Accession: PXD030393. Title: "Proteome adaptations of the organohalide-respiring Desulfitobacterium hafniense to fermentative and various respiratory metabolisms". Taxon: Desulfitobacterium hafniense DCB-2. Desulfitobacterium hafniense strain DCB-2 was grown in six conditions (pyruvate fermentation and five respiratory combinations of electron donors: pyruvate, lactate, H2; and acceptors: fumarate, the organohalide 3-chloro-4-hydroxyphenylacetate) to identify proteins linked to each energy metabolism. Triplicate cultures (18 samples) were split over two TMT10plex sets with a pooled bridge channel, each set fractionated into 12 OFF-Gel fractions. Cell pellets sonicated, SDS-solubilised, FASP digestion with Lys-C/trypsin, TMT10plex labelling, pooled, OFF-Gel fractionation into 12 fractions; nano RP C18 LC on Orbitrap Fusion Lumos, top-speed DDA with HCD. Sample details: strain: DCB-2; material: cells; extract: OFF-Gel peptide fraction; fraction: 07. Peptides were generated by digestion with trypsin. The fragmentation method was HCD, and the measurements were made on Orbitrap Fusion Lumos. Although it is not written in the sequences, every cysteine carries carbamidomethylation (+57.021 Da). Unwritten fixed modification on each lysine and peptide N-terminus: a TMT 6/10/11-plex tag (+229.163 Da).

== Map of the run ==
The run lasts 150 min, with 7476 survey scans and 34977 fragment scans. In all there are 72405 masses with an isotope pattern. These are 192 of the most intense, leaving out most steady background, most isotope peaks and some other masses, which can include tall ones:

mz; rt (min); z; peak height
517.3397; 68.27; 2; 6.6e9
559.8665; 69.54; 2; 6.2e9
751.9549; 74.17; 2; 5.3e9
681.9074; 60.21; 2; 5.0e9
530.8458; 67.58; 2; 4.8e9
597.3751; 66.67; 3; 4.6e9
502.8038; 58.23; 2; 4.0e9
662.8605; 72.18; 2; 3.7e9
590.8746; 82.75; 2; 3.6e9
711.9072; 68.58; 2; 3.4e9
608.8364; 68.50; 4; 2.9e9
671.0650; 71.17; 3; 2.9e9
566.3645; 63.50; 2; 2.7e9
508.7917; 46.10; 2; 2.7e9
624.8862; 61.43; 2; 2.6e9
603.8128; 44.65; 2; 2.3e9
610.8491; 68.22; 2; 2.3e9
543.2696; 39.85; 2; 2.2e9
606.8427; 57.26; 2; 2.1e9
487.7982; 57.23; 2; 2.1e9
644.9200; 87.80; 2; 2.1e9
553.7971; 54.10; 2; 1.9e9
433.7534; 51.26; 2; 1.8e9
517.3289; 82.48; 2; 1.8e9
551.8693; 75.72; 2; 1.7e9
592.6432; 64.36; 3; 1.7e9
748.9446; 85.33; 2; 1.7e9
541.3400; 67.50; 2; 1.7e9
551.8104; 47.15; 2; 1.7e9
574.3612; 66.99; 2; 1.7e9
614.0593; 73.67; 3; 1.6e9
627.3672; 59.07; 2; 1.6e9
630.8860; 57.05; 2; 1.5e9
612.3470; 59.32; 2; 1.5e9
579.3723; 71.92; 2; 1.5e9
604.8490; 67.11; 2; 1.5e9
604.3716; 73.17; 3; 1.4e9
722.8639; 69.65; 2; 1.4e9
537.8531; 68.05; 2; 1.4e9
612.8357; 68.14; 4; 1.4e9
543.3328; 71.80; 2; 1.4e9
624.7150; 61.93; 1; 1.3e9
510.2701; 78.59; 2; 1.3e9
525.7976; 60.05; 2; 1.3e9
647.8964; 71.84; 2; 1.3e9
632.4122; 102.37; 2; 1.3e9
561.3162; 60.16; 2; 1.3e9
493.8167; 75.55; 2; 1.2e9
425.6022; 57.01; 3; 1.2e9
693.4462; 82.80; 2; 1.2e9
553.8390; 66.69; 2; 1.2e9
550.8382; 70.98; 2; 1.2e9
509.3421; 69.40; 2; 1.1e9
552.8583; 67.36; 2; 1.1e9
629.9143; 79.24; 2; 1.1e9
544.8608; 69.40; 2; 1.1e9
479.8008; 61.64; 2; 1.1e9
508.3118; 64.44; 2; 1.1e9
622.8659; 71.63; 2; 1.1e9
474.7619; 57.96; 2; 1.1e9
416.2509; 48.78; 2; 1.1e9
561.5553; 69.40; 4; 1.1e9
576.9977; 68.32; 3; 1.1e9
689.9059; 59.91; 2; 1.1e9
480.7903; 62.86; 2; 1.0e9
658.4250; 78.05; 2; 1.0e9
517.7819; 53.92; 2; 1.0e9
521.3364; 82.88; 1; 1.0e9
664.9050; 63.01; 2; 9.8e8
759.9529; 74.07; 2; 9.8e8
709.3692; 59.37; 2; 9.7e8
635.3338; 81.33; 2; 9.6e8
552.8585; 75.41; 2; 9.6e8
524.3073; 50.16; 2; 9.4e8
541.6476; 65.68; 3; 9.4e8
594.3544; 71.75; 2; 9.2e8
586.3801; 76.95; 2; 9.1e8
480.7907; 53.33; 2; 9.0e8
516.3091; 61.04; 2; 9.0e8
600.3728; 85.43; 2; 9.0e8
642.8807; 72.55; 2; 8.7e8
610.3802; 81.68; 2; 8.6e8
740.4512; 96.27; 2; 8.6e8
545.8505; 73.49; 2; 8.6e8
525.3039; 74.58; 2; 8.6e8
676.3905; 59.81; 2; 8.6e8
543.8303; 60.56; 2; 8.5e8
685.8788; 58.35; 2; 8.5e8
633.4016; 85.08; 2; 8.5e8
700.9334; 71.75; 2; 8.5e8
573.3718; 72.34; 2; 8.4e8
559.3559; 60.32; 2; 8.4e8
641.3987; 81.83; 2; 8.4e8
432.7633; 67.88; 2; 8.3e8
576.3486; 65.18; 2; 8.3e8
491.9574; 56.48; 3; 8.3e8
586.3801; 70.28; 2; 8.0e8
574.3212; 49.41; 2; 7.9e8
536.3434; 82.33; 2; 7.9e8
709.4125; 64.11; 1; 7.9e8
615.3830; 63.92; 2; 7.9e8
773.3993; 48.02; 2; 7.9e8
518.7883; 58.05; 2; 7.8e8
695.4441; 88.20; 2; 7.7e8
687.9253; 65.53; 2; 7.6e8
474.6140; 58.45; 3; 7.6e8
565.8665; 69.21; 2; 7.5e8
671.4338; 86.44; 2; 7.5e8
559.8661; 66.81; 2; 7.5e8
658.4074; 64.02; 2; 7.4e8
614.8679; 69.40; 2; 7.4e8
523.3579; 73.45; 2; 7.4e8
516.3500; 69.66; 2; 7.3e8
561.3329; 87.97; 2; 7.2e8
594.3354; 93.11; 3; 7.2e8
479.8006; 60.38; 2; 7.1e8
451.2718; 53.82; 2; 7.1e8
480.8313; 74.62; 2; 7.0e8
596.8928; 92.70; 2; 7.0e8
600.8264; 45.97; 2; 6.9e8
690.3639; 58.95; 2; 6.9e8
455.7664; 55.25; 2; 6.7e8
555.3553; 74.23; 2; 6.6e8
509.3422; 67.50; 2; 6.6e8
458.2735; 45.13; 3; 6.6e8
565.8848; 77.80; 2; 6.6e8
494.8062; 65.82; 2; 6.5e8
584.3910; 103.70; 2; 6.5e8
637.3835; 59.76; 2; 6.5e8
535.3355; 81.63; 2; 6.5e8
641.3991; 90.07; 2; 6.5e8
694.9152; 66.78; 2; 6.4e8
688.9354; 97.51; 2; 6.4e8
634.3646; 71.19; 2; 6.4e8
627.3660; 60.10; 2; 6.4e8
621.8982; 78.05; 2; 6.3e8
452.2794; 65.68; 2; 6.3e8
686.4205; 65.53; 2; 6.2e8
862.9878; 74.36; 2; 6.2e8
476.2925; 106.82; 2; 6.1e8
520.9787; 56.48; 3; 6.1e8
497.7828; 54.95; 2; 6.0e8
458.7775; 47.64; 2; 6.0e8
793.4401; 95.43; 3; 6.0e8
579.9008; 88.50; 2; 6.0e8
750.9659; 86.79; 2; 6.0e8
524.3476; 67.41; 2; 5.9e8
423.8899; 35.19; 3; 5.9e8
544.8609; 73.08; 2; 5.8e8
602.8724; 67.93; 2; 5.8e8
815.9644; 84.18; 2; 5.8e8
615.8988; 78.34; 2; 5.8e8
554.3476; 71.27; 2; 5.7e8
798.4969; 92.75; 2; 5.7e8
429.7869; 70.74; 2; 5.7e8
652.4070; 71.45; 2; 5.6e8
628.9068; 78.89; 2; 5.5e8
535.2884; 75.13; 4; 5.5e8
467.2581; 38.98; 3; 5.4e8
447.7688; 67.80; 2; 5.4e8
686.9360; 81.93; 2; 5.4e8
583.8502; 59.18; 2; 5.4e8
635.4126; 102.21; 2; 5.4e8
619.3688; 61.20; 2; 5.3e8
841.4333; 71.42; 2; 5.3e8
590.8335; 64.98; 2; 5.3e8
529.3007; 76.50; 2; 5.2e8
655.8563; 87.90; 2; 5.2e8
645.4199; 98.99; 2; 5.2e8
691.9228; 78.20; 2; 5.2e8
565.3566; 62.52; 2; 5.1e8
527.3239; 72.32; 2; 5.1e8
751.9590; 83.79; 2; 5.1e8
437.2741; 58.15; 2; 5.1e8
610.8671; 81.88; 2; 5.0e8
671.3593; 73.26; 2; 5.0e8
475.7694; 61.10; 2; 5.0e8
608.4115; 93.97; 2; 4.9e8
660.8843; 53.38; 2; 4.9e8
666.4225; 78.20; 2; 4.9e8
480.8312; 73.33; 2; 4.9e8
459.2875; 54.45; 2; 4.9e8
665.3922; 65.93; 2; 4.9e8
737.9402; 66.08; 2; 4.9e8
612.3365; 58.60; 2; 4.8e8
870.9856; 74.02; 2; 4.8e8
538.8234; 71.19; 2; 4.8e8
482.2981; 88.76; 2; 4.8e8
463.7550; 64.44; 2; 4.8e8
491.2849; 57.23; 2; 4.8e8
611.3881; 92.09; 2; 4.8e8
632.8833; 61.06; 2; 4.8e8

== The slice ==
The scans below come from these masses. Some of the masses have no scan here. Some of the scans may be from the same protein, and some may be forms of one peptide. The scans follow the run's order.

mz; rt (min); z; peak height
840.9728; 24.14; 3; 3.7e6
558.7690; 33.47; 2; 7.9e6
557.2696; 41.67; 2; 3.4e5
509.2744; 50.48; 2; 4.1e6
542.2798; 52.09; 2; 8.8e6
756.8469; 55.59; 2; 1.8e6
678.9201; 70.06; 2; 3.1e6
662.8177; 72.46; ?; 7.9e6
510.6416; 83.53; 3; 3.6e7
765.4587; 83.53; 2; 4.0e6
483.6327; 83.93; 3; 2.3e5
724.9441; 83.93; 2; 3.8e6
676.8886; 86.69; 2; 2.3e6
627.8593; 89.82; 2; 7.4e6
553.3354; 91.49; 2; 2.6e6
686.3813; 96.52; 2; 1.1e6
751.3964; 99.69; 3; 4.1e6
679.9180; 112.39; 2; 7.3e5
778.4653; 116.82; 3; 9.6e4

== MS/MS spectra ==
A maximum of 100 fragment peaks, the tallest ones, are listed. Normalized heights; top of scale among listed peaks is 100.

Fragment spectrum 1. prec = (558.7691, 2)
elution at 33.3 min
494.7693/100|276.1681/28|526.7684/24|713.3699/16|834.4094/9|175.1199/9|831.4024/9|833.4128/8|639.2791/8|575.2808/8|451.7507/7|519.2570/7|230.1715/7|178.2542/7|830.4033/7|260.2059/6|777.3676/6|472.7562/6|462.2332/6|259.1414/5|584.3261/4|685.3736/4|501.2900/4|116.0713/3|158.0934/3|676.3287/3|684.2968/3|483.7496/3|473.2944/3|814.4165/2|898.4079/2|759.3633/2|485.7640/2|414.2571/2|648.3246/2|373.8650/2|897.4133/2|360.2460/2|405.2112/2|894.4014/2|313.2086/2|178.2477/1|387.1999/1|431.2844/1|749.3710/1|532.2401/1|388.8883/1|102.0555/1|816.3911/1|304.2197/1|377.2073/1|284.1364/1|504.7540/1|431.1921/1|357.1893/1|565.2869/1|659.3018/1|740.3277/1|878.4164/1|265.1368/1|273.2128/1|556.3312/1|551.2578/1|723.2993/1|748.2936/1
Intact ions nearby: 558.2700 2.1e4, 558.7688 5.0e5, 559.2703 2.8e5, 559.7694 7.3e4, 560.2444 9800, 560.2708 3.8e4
Labelled peaks: y2 (276.1681), parent-CH4SO 2+ (526.7684), y1 (175.1199), y5 (639.2791), y5-CH4SO (575.2808), intact tag (230.1715), b5-CH4SO (777.3676), y2-NH3 (259.1414), b3-CH4SO (501.2900), y1-NH3 (158.0934), y6-CH4SO (676.3287), b2-CH4SO (414.2571), b4-CH4SO (648.3246), y3 (405.2112), y3-H2O (387.1999), E immonium (102.0555), b1 (377.2073), b3 (565.2869), y6 (740.3277), b6-CH4SO (878.4164), y6-NH3 (723.2993)
Leading candidate: M(ox)TSM(ox)ETR
Posterior probability: 95%
Protein: Uncharacterized protein (Dhaf_2700, B8FWB4)

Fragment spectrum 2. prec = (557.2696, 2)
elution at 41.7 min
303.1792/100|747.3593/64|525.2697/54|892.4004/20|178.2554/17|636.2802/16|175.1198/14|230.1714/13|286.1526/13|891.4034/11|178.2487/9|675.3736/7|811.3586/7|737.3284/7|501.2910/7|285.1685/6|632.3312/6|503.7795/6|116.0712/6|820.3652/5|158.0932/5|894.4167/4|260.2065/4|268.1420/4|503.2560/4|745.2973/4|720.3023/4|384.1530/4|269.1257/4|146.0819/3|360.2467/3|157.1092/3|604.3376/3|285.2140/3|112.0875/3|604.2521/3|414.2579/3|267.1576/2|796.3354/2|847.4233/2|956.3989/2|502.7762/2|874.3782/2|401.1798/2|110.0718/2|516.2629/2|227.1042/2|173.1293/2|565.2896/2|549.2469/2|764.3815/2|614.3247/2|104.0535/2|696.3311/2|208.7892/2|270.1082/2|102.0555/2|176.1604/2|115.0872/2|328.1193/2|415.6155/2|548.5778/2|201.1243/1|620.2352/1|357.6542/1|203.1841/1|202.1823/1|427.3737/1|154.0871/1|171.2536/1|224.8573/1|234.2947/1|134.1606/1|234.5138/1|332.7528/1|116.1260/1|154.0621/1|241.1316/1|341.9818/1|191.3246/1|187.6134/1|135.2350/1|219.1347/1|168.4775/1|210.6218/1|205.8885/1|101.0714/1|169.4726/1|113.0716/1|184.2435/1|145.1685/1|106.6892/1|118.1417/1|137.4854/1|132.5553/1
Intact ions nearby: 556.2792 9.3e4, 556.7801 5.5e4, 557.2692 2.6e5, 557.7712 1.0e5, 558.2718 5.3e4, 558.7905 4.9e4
Labelled peaks: y2 (303.1792), b5-CH4SO (747.3593), parent-CH4SO 2+ (525.2697), y5 (636.2802), y1 (175.1198), intact tag (230.1714), y2-NH3 (286.1526), b5 (811.3586), y6 (737.3284), b3-CH4SO (501.2910), y2-H2O (285.1685), b4-CH4SO (632.3312), y1-NH3 (158.0932), y6-NH3 (720.3023), y1-H2O (157.1092), R-NH3 immonium (112.0875), b2-CH4SO (414.2579), y3-NH3 (401.1798), b3 (565.2896), y4 (549.2469), M immonium (104.0535), b4 (696.3311), Q immonium (101.0714)
Leading candidate: M(ox)TSMDQR
Posterior probability: 99%
Protein: Uncharacterized protein (Dhaf_2700, B8FWB4)

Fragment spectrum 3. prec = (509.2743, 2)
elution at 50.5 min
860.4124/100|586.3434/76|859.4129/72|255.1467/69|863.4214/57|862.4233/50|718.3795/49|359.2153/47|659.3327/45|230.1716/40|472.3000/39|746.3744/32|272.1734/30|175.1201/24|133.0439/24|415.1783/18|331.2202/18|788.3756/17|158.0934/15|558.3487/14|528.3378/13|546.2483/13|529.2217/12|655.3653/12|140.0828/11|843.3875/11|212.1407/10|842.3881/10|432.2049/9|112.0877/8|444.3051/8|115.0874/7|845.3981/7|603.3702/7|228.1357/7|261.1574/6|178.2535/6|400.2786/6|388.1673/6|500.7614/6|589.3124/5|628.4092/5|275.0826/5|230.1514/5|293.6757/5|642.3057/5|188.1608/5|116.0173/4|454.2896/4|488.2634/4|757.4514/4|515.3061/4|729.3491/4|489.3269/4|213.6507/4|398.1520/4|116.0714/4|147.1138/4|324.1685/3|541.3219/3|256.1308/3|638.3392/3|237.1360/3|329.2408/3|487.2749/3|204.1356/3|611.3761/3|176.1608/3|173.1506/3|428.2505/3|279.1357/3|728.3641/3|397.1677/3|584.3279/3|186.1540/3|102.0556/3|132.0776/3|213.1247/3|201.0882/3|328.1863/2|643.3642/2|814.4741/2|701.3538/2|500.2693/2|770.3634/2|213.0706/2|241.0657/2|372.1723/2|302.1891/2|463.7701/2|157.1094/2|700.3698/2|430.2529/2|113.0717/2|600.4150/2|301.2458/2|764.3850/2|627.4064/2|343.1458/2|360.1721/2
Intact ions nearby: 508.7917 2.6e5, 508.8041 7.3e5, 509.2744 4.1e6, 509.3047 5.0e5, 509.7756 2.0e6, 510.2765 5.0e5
Labelled peaks: no ion series assigned
Leading candidate: unassigned

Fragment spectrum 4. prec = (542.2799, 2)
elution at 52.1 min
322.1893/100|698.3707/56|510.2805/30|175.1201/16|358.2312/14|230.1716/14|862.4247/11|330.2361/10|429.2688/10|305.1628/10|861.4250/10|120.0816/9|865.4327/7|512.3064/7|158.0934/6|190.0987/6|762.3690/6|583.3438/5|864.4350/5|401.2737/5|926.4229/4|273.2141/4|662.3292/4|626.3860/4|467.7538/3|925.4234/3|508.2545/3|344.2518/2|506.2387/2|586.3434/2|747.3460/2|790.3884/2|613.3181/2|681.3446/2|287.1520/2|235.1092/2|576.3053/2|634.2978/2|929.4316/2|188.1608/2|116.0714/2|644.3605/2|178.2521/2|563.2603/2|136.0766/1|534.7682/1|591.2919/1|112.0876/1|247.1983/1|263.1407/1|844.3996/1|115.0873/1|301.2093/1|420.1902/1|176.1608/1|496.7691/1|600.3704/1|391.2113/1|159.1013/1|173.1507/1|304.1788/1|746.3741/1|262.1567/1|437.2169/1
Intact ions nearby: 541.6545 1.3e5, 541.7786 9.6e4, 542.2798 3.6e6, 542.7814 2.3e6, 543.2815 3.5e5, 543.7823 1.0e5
Labelled peaks: y2 (322.1893), b5-CH4SO (698.3707), parent-CH4SO 2+ (510.2805), y1 (175.1201), b1 (358.2312), intact tag (230.1716), a1 (330.2361), b2 (429.2688), y2-NH3 (305.1628), F immonium (120.0816), b3-CH4SO (512.3064), y1-NH3 (158.0934), b5 (762.3690), b4-CH4SO (583.3438), a2 (401.2737), y6-CH4SO (662.3292), y4 (508.2545), b3 (576.3053), y5-CH4SO (591.2919), R-NH3 immonium (112.0876), y3-NH3 (420.1902), y2-H2O (304.1788), y3 (437.2169)
Leading candidate: QAM(ox)ADFR
Posterior probability: 99%
Protein: DEAD/DEAH box helicase domain protein (Dhaf_2927, B8FYM7)

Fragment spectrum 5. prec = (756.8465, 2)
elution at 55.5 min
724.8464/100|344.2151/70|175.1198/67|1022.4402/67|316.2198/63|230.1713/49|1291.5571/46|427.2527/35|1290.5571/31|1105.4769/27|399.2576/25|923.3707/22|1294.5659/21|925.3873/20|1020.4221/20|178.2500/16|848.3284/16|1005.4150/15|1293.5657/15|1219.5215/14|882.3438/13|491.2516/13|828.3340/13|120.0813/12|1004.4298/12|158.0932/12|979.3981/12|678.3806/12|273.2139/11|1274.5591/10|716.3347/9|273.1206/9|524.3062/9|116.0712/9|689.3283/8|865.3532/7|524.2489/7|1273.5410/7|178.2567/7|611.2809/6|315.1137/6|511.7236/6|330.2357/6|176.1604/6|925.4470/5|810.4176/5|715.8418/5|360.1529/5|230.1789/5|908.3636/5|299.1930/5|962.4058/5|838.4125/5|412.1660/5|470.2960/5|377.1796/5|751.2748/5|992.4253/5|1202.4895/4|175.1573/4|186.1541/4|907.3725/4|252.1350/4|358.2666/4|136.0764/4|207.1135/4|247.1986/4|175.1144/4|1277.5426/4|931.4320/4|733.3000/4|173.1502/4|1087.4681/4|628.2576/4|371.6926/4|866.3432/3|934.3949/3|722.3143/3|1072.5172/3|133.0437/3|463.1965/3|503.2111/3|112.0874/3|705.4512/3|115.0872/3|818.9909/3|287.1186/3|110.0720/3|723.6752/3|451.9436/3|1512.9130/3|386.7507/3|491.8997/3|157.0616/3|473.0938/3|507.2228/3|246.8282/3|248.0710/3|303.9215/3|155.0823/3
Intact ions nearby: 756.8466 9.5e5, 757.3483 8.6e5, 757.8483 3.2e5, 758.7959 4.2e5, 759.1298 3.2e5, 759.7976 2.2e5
Labelled peaks: parent-CH4SO 2+ (724.8464), b1 (344.2151), y1 (175.1198), y9 (1022.4402), a1 (316.2198), intact tag (230.1713), b2-CH4SO (427.2527), y10-CH4SO (1105.4769), y8 (925.3873), y9-NH3 (1005.4150), b2 (491.2516), y7 (828.3340), F immonium (120.0813), y9-H2O (1004.4298), y1-NH3 (158.0932), b5-CH4SO (678.3806), y2-NH3 (273.1206), b3-CH4SO (524.3062), y4 (524.2489), y5 (611.2809), int. PGC (315.1137), y9 2+ (511.7236), b7-CH4SO (925.4470), y3-NH3 (360.1529), y8-NH3 (908.3636), b6-CH4SO (838.4125), int. PPGC (412.1660), y3 (377.1796), y8-H2O (907.3725), int. PPG (252.1350), b8-CH4SO (1072.5172), C(cam) immonium (133.0437), y8 2+ (463.1965), y9-NH3 2+ (503.2111), R-NH3 immonium (112.0874), y4-NH3 (507.2228)
Leading candidate: NM(ox)PPGCSFSDR
Posterior probability: 99%
Protein: Oligopeptide/dipeptide ABC transporter, ATPase subunit (Dhaf_0456, B8G200)

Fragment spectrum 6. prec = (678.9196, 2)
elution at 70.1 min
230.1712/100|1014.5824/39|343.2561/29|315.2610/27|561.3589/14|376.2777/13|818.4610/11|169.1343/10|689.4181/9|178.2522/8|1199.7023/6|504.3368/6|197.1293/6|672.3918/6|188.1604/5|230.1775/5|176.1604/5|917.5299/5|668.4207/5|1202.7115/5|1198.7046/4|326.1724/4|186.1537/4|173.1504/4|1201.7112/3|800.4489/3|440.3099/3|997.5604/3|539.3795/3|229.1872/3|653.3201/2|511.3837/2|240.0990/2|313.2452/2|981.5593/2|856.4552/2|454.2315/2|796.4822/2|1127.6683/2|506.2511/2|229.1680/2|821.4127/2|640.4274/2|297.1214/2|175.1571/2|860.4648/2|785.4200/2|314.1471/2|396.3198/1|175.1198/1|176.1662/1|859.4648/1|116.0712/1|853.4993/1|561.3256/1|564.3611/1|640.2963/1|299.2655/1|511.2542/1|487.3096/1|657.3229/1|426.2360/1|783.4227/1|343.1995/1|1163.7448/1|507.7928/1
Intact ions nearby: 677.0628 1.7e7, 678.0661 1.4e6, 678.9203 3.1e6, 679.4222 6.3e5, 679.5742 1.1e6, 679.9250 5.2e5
Labelled peaks: intact tag (230.1712), y7 (1014.5824), b1 (343.2561), a1 (315.2610), y3 (561.3589), y1 (376.2777), y5 (818.4610), int. PV-CO (169.1343), y4 (689.4181), y2 (504.3368), int. PV (197.1293), y4-NH3 (672.3918), y6 (917.5299), b4 (668.4207), int. PVE (326.1724), y5-H2O (800.4489), b2 (440.3099), y7-NH3 (997.5604), b3 (539.3795), a3 (511.3837), b7 (981.5593), int. PVEQ (454.2315), b5 (796.4822), a4 (640.4274), int. QGQ (314.1471), b6 (853.4993), int. PVEQG (511.2542), y2-NH3 (487.3096), y7 2+ (507.7928)
Leading candidate: LPVEQGQK
Posterior probability: 99%
Protein: histidine kinase (Dhaf_1006, B8FYH9)

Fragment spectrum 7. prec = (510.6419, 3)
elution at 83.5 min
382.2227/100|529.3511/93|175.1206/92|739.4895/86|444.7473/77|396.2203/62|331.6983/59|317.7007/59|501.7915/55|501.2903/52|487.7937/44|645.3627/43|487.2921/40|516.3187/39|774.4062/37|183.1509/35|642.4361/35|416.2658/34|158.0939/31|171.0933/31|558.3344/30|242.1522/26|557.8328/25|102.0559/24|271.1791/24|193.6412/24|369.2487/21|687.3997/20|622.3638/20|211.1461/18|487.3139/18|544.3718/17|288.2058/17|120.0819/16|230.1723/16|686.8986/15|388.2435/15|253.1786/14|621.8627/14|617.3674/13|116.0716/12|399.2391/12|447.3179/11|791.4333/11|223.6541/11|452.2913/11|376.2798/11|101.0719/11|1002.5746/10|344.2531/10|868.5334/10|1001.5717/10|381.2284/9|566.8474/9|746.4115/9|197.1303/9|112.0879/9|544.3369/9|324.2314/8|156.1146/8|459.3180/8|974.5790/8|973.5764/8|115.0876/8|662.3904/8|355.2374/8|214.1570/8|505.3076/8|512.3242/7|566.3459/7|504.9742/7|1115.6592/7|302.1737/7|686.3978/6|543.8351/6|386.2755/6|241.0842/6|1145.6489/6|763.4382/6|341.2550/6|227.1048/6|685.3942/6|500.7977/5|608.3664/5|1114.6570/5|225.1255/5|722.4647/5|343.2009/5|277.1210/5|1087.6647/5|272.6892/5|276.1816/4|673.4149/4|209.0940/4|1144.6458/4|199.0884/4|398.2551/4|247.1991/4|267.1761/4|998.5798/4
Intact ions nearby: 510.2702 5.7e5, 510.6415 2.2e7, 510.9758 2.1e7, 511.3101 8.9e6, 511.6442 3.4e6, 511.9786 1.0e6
Labelled peaks: y9 3+ (382.2227), y4 (529.3511), y1 (175.1206), y6 (739.4895), b5 2+ (444.7473), b4 2+ (396.2203), b3 2+ (331.6983), b6 2+ 13C (501.7915), b6 2+ (501.2903), b3-NH3 (645.3627), b2-NH3 (516.3187), b4-NH3 (774.4062), int. PI-CO (183.1509), y5 (642.4361), y3 (416.2658), y1-NH3 (158.0939), b7 2+ 13C (558.3344), int. LQ (242.1522), b7 2+ (557.8328), E immonium (102.0559), y2-NH3 (271.1791), b1 2+ (193.6412), b8 2+ 13C (622.3638), int. PI (211.1461), y2 (288.2058), F immonium (120.0819), intact tag (230.1723), b8 2+ (621.8627), y3-NH3 (399.2391), b4 (791.4333), int. PILQ (452.2913), Q immonium (101.0719), b6 13C (1002.5746), y7 (868.5334), b6 (1001.5717), R-NH3 immonium (112.0879), int. PIL (324.2314), a6 13C (974.5790), a6 (973.5764), b3 (662.3904), int. ILQ (355.2374), int. LQ-CO (214.1570), y4-NH3 (512.3242), b7 13C (1115.6592), b1 (386.2755), a4 (763.4382), int. EP (227.1048), b7 (1114.6570), y6-NH3 (722.4647), int. FE (277.1210), int. EP-H2O (209.0940), y9 (1144.6458), y3-H2O (398.2551), b2 2+ (267.1761)
Leading candidate: RFEEPILQIR
Posterior probability: 99%
Protein: Molybdopterin molybdenumtransferase (Dhaf_2761, B8FWH4)

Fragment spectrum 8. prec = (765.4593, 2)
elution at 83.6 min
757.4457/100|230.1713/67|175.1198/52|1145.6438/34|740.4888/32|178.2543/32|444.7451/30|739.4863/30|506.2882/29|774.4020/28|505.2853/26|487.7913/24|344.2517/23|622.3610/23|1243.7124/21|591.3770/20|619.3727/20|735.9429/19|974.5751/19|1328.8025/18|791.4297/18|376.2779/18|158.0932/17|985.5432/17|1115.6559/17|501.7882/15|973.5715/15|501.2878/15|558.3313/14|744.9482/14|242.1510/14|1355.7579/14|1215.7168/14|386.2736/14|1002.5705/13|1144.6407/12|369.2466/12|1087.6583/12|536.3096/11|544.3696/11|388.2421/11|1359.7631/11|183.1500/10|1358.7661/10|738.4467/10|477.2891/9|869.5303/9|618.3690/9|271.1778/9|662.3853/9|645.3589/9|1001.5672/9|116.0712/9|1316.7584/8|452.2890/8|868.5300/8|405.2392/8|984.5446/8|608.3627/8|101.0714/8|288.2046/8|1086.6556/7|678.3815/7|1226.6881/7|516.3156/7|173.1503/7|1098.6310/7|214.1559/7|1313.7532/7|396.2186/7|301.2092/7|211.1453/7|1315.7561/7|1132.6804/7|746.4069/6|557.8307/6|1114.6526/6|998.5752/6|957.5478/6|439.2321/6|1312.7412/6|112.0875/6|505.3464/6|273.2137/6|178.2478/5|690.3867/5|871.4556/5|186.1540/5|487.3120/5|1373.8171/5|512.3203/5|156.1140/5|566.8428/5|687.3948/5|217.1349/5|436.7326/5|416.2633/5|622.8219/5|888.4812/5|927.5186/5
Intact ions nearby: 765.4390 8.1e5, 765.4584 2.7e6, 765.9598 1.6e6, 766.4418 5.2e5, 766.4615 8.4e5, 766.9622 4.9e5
Same neutral mass as scan 7, in a different charge state and at about the same time. Shared peaks include scan 7's b7, b7 2+, y1, y2, y3, y6, y7 and y9.
Labelled peaks: intact tag (230.1713), y1 (175.1198), b5 2+ (444.7451), y6 (739.4863), b4-NH3 (774.4020), a6 13C (974.5751), b4 (791.4297), y1-NH3 (158.0932), b6 2+ 13C (501.7882), a6 (973.5715), b6 2+ (501.2878), b1 (386.2736), y9 (1144.6407), y2-NH3 (271.1778), b3 (662.3853), b3-NH3 (645.3589), b6 (1001.5672), int. PILQ (452.2890), y7 (868.5300), b6-NH3 (984.5446), Q immonium (101.0714), y2 (288.2046), a7 (1086.6556), b2-NH3 (516.3156), b7 2+ (557.8307), b7 (1114.6526), R-NH3 immonium (112.0875), a2 (505.3464), b5-NH3 (871.4556), y4-NH3 (512.3203), y3 (416.2633), b5 (888.4812)
Leading candidate: RFEEPILQIR
Posterior probability: 99%
Protein: Molybdopterin molybdenumtransferase (Dhaf_2761, B8FWH4)

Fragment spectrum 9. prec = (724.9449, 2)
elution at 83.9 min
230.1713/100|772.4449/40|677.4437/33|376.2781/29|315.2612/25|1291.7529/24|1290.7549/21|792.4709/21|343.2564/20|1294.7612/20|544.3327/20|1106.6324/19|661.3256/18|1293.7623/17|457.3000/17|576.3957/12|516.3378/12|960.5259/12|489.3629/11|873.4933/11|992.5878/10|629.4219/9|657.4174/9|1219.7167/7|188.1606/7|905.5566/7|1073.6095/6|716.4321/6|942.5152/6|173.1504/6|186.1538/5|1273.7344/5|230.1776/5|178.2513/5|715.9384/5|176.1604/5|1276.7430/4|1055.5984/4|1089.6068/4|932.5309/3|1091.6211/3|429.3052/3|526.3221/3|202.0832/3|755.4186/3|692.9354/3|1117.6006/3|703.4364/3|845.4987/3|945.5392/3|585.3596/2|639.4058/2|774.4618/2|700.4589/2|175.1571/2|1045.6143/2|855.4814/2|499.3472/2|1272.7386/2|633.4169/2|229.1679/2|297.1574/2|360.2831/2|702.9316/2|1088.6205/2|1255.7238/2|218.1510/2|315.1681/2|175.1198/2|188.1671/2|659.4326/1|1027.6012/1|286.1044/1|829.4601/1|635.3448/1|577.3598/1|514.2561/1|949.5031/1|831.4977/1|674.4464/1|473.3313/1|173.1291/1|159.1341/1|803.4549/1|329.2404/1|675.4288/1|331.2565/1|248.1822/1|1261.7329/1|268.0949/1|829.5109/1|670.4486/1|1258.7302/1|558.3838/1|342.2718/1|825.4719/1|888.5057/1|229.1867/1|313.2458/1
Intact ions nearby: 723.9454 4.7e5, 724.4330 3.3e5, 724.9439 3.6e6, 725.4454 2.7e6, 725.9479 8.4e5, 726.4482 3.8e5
Labelled peaks: intact tag (230.1713), b5 (772.4449), y4 (677.4437), y1 (376.2781), a1 (315.2612), y5 (792.4709), b1 (343.2564), b3 (544.3327), y8 (1106.6324), b2 (457.3000), y3 (576.3957), a3 (516.3378), b7 (960.5259), y2 (489.3629), b6 (873.4933), y7 (992.5878), a4 (629.4219), b4 (657.4174), y6 (905.5566), b8 (1073.6095), parent-NH3 2+ (716.4321), b7-H2O (942.5152), parent-H2O 2+ (715.9384), b8-H2O (1055.5984), y8-NH3 (1089.6068), a7 (932.5309), a2 (429.3052), b3-H2O (526.3221), int. NS (202.0832), b5-NH3 (755.4186), a6 (845.4987), b4-H2O (639.4058), y5-H2O (774.4618), a8 (1045.6143), b6-H2O (855.4814), int. NSI-H2O (297.1574), y8-H2O (1088.6205), int. NSI (315.1681), y4-H2O (659.4326), y3-H2O (558.3838)
Leading candidate: INSIDTSLK
Posterior probability: 99%
Protein: Uncharacterized protein (Dhaf_2700, B8FWB4)

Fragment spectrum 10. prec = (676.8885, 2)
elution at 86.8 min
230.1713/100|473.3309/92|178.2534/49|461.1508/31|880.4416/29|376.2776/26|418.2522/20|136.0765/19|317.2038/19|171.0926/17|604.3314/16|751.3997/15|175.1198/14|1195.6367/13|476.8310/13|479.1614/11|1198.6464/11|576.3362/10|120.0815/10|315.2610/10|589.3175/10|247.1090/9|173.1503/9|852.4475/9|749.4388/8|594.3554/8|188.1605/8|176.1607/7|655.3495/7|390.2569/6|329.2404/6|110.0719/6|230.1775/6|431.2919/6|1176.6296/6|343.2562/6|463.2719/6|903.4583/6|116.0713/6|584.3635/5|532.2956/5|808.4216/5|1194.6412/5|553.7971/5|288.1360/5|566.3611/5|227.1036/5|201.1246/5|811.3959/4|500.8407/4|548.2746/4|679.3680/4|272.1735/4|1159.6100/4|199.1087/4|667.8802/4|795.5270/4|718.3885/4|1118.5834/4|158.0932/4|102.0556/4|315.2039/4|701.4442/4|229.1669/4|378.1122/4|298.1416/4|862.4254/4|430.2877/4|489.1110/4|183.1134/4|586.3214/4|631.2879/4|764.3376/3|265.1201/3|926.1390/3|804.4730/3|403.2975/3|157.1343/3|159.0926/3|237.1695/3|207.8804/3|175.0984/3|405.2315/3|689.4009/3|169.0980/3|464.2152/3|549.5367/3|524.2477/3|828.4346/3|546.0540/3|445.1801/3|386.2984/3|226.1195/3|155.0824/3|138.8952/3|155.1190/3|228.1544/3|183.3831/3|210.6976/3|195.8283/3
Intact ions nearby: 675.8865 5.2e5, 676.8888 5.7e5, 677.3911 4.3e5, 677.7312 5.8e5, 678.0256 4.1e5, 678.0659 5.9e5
Labelled peaks: intact tag (230.1713), y2 (473.3309), b5 (880.4416), y1 (376.2776), b2 (418.2522), b1 (317.2038), b3 (604.3314), b4 (751.3997), a3 (576.3362), F immonium (120.0815), a5 (852.4475), y4 (749.4388), a2 (390.2569), y3-H2O (584.3635), parent-H2O 2+ (667.8802), E immonium (102.0556), b5-H2O (862.4254), b3-H2O (586.3214), W immonium (159.0926)
Leading candidate: STWFEPK
Posterior probability: 98%
Protein: DUF1015 domain-containing protein (Dhaf_4577, B8FWT0)

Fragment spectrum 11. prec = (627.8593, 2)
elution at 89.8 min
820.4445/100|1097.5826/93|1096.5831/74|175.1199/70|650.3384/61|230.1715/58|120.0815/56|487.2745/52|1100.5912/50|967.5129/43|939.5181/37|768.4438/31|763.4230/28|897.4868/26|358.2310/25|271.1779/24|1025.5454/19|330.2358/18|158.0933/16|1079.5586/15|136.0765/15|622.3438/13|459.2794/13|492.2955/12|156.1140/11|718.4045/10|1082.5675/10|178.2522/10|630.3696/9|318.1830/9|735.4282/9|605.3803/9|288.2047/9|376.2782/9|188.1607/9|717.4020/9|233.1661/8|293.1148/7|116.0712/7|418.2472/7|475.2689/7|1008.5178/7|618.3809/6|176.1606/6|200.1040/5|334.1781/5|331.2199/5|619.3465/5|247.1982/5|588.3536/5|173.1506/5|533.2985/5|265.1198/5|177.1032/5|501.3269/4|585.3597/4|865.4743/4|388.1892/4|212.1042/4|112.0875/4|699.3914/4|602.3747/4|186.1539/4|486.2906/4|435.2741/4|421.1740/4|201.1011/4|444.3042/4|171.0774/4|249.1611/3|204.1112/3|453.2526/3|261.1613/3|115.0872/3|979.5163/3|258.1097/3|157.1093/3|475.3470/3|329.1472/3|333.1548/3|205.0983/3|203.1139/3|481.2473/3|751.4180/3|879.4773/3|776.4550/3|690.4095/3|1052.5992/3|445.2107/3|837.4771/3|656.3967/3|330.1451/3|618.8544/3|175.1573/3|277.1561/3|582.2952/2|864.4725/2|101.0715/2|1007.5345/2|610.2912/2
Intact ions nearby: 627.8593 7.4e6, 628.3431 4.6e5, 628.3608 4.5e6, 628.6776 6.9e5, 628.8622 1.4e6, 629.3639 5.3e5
Labelled peaks: b5 (820.4445), y1 (175.1199), b3 (650.3384), intact tag (230.1715), F immonium (120.0815), b2 (487.2745), b6 (967.5129), a6 (939.5181), y6 (768.4438), b4 (763.4230), y7 (897.4868), b1 (358.2310), y2-NH3 (271.1779), a1 (330.2358), y1-NH3 (158.0933), Y immonium (136.0765), a3 (622.3438), a2 (459.2794), y4 (492.2955), int. LGF (318.1830), a4 (735.4282), y5 (605.3803), y2 (288.2047), int. FI-CO (233.1661), int. EY (293.1148), y3-NH3 (418.2472), y4-NH3 (475.2689), int. YLG (334.1781), parent-NH3 2+ (619.3465), y5-NH3 (588.3536), int. EY-CO (265.1198), int. GF-CO (177.1032), R-NH3 immonium (112.0875), y3 (435.2741), int. YL-CO (249.1611), int. FI (261.1613), y1-H2O (157.1093), int. GF (205.0983), int. YLGF (481.2473), y6-NH3 (751.4180), y7-H2O (879.4773), parent-H2O 2+ (618.8544), int. YL (277.1561), Q immonium (101.0715)
Leading candidate: QEYLGFIR
Posterior probability: 99%
Protein: Uncharacterized protein (Dhaf_2753, B8FWG6)

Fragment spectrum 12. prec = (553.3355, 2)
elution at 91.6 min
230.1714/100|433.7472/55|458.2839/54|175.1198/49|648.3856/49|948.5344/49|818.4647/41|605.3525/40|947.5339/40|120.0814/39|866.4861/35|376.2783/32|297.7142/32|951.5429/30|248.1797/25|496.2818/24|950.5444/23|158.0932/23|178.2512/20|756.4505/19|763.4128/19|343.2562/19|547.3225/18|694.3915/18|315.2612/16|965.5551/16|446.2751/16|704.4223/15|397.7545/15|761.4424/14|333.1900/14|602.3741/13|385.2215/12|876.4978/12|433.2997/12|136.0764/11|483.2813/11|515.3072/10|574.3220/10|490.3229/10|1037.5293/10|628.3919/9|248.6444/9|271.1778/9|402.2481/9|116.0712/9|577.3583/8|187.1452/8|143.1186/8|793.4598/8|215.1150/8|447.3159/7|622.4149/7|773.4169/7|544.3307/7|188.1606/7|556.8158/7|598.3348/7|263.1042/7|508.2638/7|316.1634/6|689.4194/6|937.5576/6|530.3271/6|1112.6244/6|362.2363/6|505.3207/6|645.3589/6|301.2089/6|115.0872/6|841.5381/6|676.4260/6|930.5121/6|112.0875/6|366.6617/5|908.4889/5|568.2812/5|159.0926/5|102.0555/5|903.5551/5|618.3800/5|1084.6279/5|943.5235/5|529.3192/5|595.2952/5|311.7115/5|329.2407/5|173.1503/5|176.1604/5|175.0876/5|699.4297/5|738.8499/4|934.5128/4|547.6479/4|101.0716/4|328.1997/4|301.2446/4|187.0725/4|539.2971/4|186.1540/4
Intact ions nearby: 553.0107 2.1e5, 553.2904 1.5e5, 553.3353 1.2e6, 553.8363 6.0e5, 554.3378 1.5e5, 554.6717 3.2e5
Labelled peaks: intact tag (230.1714), b2 (458.2839), y1 (175.1198), y6 (648.3856), b6 (818.4647), b3 (605.3525), F immonium (120.0814), y1-NH3 (158.0932), y7 (763.4128), b1 (343.2562), a1 (315.2612), b4 (704.4223), b5 (761.4424), y4-NH3 (385.2215), y2-NH3 (271.1778), y4 (402.2481), a3 (577.3583), parent-H2O 2+ (544.3307), a4 (676.4260), R-NH3 immonium (112.0875), y3-NH3 (328.1997)
Leading candidate: IDFVGGIR
Posterior probability: 99%
Protein: DUF1015 domain-containing protein (Dhaf_4577, B8FWT0)

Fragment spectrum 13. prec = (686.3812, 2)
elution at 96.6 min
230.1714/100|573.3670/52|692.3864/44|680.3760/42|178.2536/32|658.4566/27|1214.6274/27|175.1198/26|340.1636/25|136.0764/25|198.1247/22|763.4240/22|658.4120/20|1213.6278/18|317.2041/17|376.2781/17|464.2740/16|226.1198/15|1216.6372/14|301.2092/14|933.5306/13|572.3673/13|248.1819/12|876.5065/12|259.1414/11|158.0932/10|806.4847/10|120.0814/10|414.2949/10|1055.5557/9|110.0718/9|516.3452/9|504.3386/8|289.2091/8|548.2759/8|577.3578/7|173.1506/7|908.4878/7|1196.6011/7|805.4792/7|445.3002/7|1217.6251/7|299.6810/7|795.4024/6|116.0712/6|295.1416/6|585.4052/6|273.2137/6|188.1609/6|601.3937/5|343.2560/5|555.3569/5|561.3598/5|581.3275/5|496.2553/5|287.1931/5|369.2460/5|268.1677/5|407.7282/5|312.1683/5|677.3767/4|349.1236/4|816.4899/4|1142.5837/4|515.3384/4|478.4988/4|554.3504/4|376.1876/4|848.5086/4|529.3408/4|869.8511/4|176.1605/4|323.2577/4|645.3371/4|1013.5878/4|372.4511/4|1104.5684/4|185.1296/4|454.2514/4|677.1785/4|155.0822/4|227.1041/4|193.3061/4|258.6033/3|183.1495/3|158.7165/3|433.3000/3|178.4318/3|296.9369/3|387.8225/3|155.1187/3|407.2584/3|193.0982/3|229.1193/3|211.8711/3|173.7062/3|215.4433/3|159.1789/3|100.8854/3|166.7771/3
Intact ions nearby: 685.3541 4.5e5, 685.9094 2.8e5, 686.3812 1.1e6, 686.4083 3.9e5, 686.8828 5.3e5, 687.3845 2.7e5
Labelled peaks: intact tag (230.1714), b4 (692.3864), y6 (680.3760), y1 (175.1198), Y immonium (136.0764), b5 (763.4240), b1 (317.2041), b2 (464.2740), b7 (933.5306), b6 (876.5065), y2-NH3 (259.1414), y1-NH3 (158.0932), F immonium (120.0814), y9 (1055.5557), a1 (289.2091), b3 (577.3578), y8 (908.4878), y7 (795.4024), y4 (496.2553), parent-H2O 2+ (677.3767), int. FID (376.1876), a6 (848.5086)
Leading candidate: SFIDALGYTR
Posterior probability: 99%
Protein: Probable multidrug resistance protein NorM (Dhaf_2909, B8FYK9)

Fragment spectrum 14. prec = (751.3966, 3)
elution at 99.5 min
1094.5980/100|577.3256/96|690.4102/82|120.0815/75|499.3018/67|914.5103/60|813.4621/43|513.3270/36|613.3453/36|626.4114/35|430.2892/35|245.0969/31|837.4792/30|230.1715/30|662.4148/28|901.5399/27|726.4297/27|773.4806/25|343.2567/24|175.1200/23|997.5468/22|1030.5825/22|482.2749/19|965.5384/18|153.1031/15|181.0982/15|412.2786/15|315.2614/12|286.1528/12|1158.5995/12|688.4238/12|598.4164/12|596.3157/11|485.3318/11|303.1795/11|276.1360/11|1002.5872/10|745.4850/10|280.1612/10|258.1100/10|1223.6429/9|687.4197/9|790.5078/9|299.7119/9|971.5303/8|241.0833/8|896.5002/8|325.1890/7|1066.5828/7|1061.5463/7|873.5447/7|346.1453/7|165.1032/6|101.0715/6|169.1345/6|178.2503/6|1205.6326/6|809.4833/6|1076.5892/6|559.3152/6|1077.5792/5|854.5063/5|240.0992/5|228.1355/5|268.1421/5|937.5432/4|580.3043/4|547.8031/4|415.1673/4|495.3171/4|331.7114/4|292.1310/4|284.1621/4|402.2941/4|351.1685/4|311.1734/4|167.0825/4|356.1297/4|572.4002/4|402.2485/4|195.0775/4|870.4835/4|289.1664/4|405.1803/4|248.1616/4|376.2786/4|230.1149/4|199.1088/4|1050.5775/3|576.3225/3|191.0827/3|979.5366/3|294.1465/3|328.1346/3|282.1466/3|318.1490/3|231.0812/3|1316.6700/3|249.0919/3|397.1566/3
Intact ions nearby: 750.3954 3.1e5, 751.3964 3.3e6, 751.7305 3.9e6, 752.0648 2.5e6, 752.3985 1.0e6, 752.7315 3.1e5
Labelled peaks: y10-CH4SO (1094.5980), b3 (577.3256), b4 (690.4102), F immonium (120.0815), y4 (499.3018), y8 (914.5103), y7 (813.4621), b3-CH4SO (513.3270), y5 (613.3453), b4-CH4SO (626.4114), b2 (430.2892), int. PM(ox) (245.0969), b5 (837.4792), intact tag (230.1715), a4 (662.4148), b6-CH4SO (901.5399), y6 (726.4297), b5-CH4SO (773.4806), b1 (343.2567), y1 (175.1200), y9-CH4SO (997.5468), b7-CH4SO (1030.5825), y4-NH3 (482.2749), b6 (965.5384), b2-H2O (412.2786), a1 (315.2614), y2-NH3 (286.1528), y10 (1158.5995), y5-NH3 (596.3157), y2 (303.1795), int. FQ (276.1360), int. QE (258.1100), y11-CH4SO (1223.6429), y8-H2O (896.5002), int. LNP (325.1890), y9 (1061.5463), int. PM(ox)T (346.1453), Q immonium (101.0715), a5 (809.4833), b3-H2O (559.3152), int. QE-H2O (240.0992), int. LN (228.1355), a6 (937.5432), a2 (402.2941), int. NPV (311.1734), y3 (402.2485), int. FQE (405.1803), int. QE-CO (230.1149), int. PM(ox)T-H2O (328.1346), int. M(ox)T-H2O (231.0812), int. M(ox)T (249.0919)
Leading candidate: ISM(ox)IFQEPM(ox)TSLNPVQR
Posterior probability: 99%
Protein: Oligopeptide/dipeptide ABC transporter, ATPase subunit (Dhaf_0456, B8G200)

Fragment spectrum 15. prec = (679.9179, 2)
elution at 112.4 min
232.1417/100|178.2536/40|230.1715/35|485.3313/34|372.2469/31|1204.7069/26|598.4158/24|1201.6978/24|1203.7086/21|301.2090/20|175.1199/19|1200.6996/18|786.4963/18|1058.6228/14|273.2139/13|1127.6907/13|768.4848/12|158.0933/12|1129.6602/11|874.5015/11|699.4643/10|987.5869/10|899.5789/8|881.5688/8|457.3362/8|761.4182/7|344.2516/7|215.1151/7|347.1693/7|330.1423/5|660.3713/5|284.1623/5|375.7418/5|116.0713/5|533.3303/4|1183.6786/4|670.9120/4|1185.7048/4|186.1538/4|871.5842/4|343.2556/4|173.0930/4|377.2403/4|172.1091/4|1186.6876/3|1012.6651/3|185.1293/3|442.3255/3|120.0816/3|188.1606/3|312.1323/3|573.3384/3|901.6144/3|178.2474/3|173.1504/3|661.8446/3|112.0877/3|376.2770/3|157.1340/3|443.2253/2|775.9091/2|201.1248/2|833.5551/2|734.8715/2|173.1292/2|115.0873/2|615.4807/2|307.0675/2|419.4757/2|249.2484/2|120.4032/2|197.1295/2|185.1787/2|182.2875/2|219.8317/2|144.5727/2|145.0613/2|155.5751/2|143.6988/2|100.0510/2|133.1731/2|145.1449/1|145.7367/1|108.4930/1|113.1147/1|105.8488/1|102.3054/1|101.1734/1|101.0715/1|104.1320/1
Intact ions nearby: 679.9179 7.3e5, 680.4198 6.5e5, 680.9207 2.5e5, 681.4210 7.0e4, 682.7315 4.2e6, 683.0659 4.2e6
Labelled peaks: y2 (232.1417), intact tag (230.1715), b3 (485.3313), b2 (372.2469), b4 (598.4158), b1 (301.2090), y1 (175.1199), b6 (786.4963), y10 (1058.6228), a1 (273.2139), b9 (1127.6907), b6-H2O (768.4848), y1-NH3 (158.0933), y8 (874.5015), b5 (699.4643), y9 (987.5869), b7 (899.5789), b7-H2O (881.5688), a3 (457.3362), y7 (761.4182), a2 (344.2516), y2-NH3 (215.1151), y3 (347.1693), y3-NH3 (330.1423), y6 (660.3713), parent-H2O 2+ (670.9120), a7 (871.5842), b8 (1012.6651), int. AI (185.1293), y5 (573.3384), R-NH3 immonium (112.0877), int. AI-CO (157.1340), y4-NH3 (443.2253), int. SL (201.1248), int. SL-CO (173.1292)
Leading candidate: AAILTSLLDGR
Posterior probability: 99%
Protein: Putative transcriptional regulator, ArsR family (Dhaf_1616, B8FPD9)

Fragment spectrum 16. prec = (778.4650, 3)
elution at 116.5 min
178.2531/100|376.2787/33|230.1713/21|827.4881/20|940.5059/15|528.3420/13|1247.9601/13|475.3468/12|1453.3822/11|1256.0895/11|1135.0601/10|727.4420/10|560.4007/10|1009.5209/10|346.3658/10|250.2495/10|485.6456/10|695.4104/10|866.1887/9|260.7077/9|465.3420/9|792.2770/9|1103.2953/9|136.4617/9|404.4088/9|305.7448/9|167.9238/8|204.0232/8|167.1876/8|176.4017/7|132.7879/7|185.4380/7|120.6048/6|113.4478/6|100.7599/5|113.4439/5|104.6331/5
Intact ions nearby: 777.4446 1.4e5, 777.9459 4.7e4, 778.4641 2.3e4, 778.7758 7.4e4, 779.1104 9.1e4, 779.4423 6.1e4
Labelled peaks: no ion series assigned
Leading candidate: none found

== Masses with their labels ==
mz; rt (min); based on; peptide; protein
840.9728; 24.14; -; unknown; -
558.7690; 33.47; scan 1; M(ox)TSM(ox)ETR; Uncharacterized protein (B8FWB4)
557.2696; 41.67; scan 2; M(ox)TSMDQR; Uncharacterized protein (B8FWB4)
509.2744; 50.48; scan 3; unknown; -
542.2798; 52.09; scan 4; QAM(ox)ADFR; DEAD/DEAH box helicase domain protein (B8FYM7)
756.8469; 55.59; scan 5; NM(ox)PPGCSFSDR; Oligopeptide/dipeptide ABC transporter, ATPase subunit (B8G200)
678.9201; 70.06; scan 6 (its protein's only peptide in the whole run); LPVEQGQK; histidine kinase (B8FYH9) (rests on one peptide)
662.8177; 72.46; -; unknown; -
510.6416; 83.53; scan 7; RFEEPILQIR; Molybdopterin molybdenumtransferase (B8FWH4)
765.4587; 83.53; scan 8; RFEEPILQIR; Molybdopterin molybdenumtransferase (B8FWH4)
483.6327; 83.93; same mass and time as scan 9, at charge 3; INSIDTSLK; Uncharacterized protein (B8FWB4)
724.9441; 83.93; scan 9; INSIDTSLK; Uncharacterized protein (B8FWB4)
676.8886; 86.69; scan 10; STWFEPK; DUF1015 domain-containing protein (B8FWT0)
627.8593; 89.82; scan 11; QEYLGFIR; Uncharacterized protein (B8FWG6)
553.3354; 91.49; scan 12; IDFVGGIR; DUF1015 domain-containing protein (B8FWT0)
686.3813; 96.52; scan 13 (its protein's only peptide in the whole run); SFIDALGYTR; Probable multidrug resistance protein NorM (B8FYK9) (rests on one peptide)
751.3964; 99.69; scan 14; ISM(ox)IFQEPM(ox)TSLNPVQR; Oligopeptide/dipeptide ABC transporter, ATPase subunit (B8G200)
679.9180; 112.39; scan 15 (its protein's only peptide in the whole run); AAILTSLLDGR; Putative transcriptional regulator, ArsR family (B8FPD9) (rests on one peptide)
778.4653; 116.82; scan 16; unknown; -

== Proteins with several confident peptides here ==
- Scans 1, 2 and 9: 3 peptides of Uncharacterized protein (Dhaf_2700, B8FWB4). These scans cover residues 11-19, 40-46 and 61-67 of its 145 residues.
- Scans 5 and 14: 2 peptides of Oligopeptide/dipeptide ABC transporter, ATPase subunit (Dhaf_0456, B8G200). These scans cover residues 90-106 and 279-289 of its 332 residues.
- Scans 10 and 12: 2 peptides of DUF1015 domain-containing protein (Dhaf_4577, B8FWT0). These scans cover residues 347-354 and 395-401 of its 411 residues.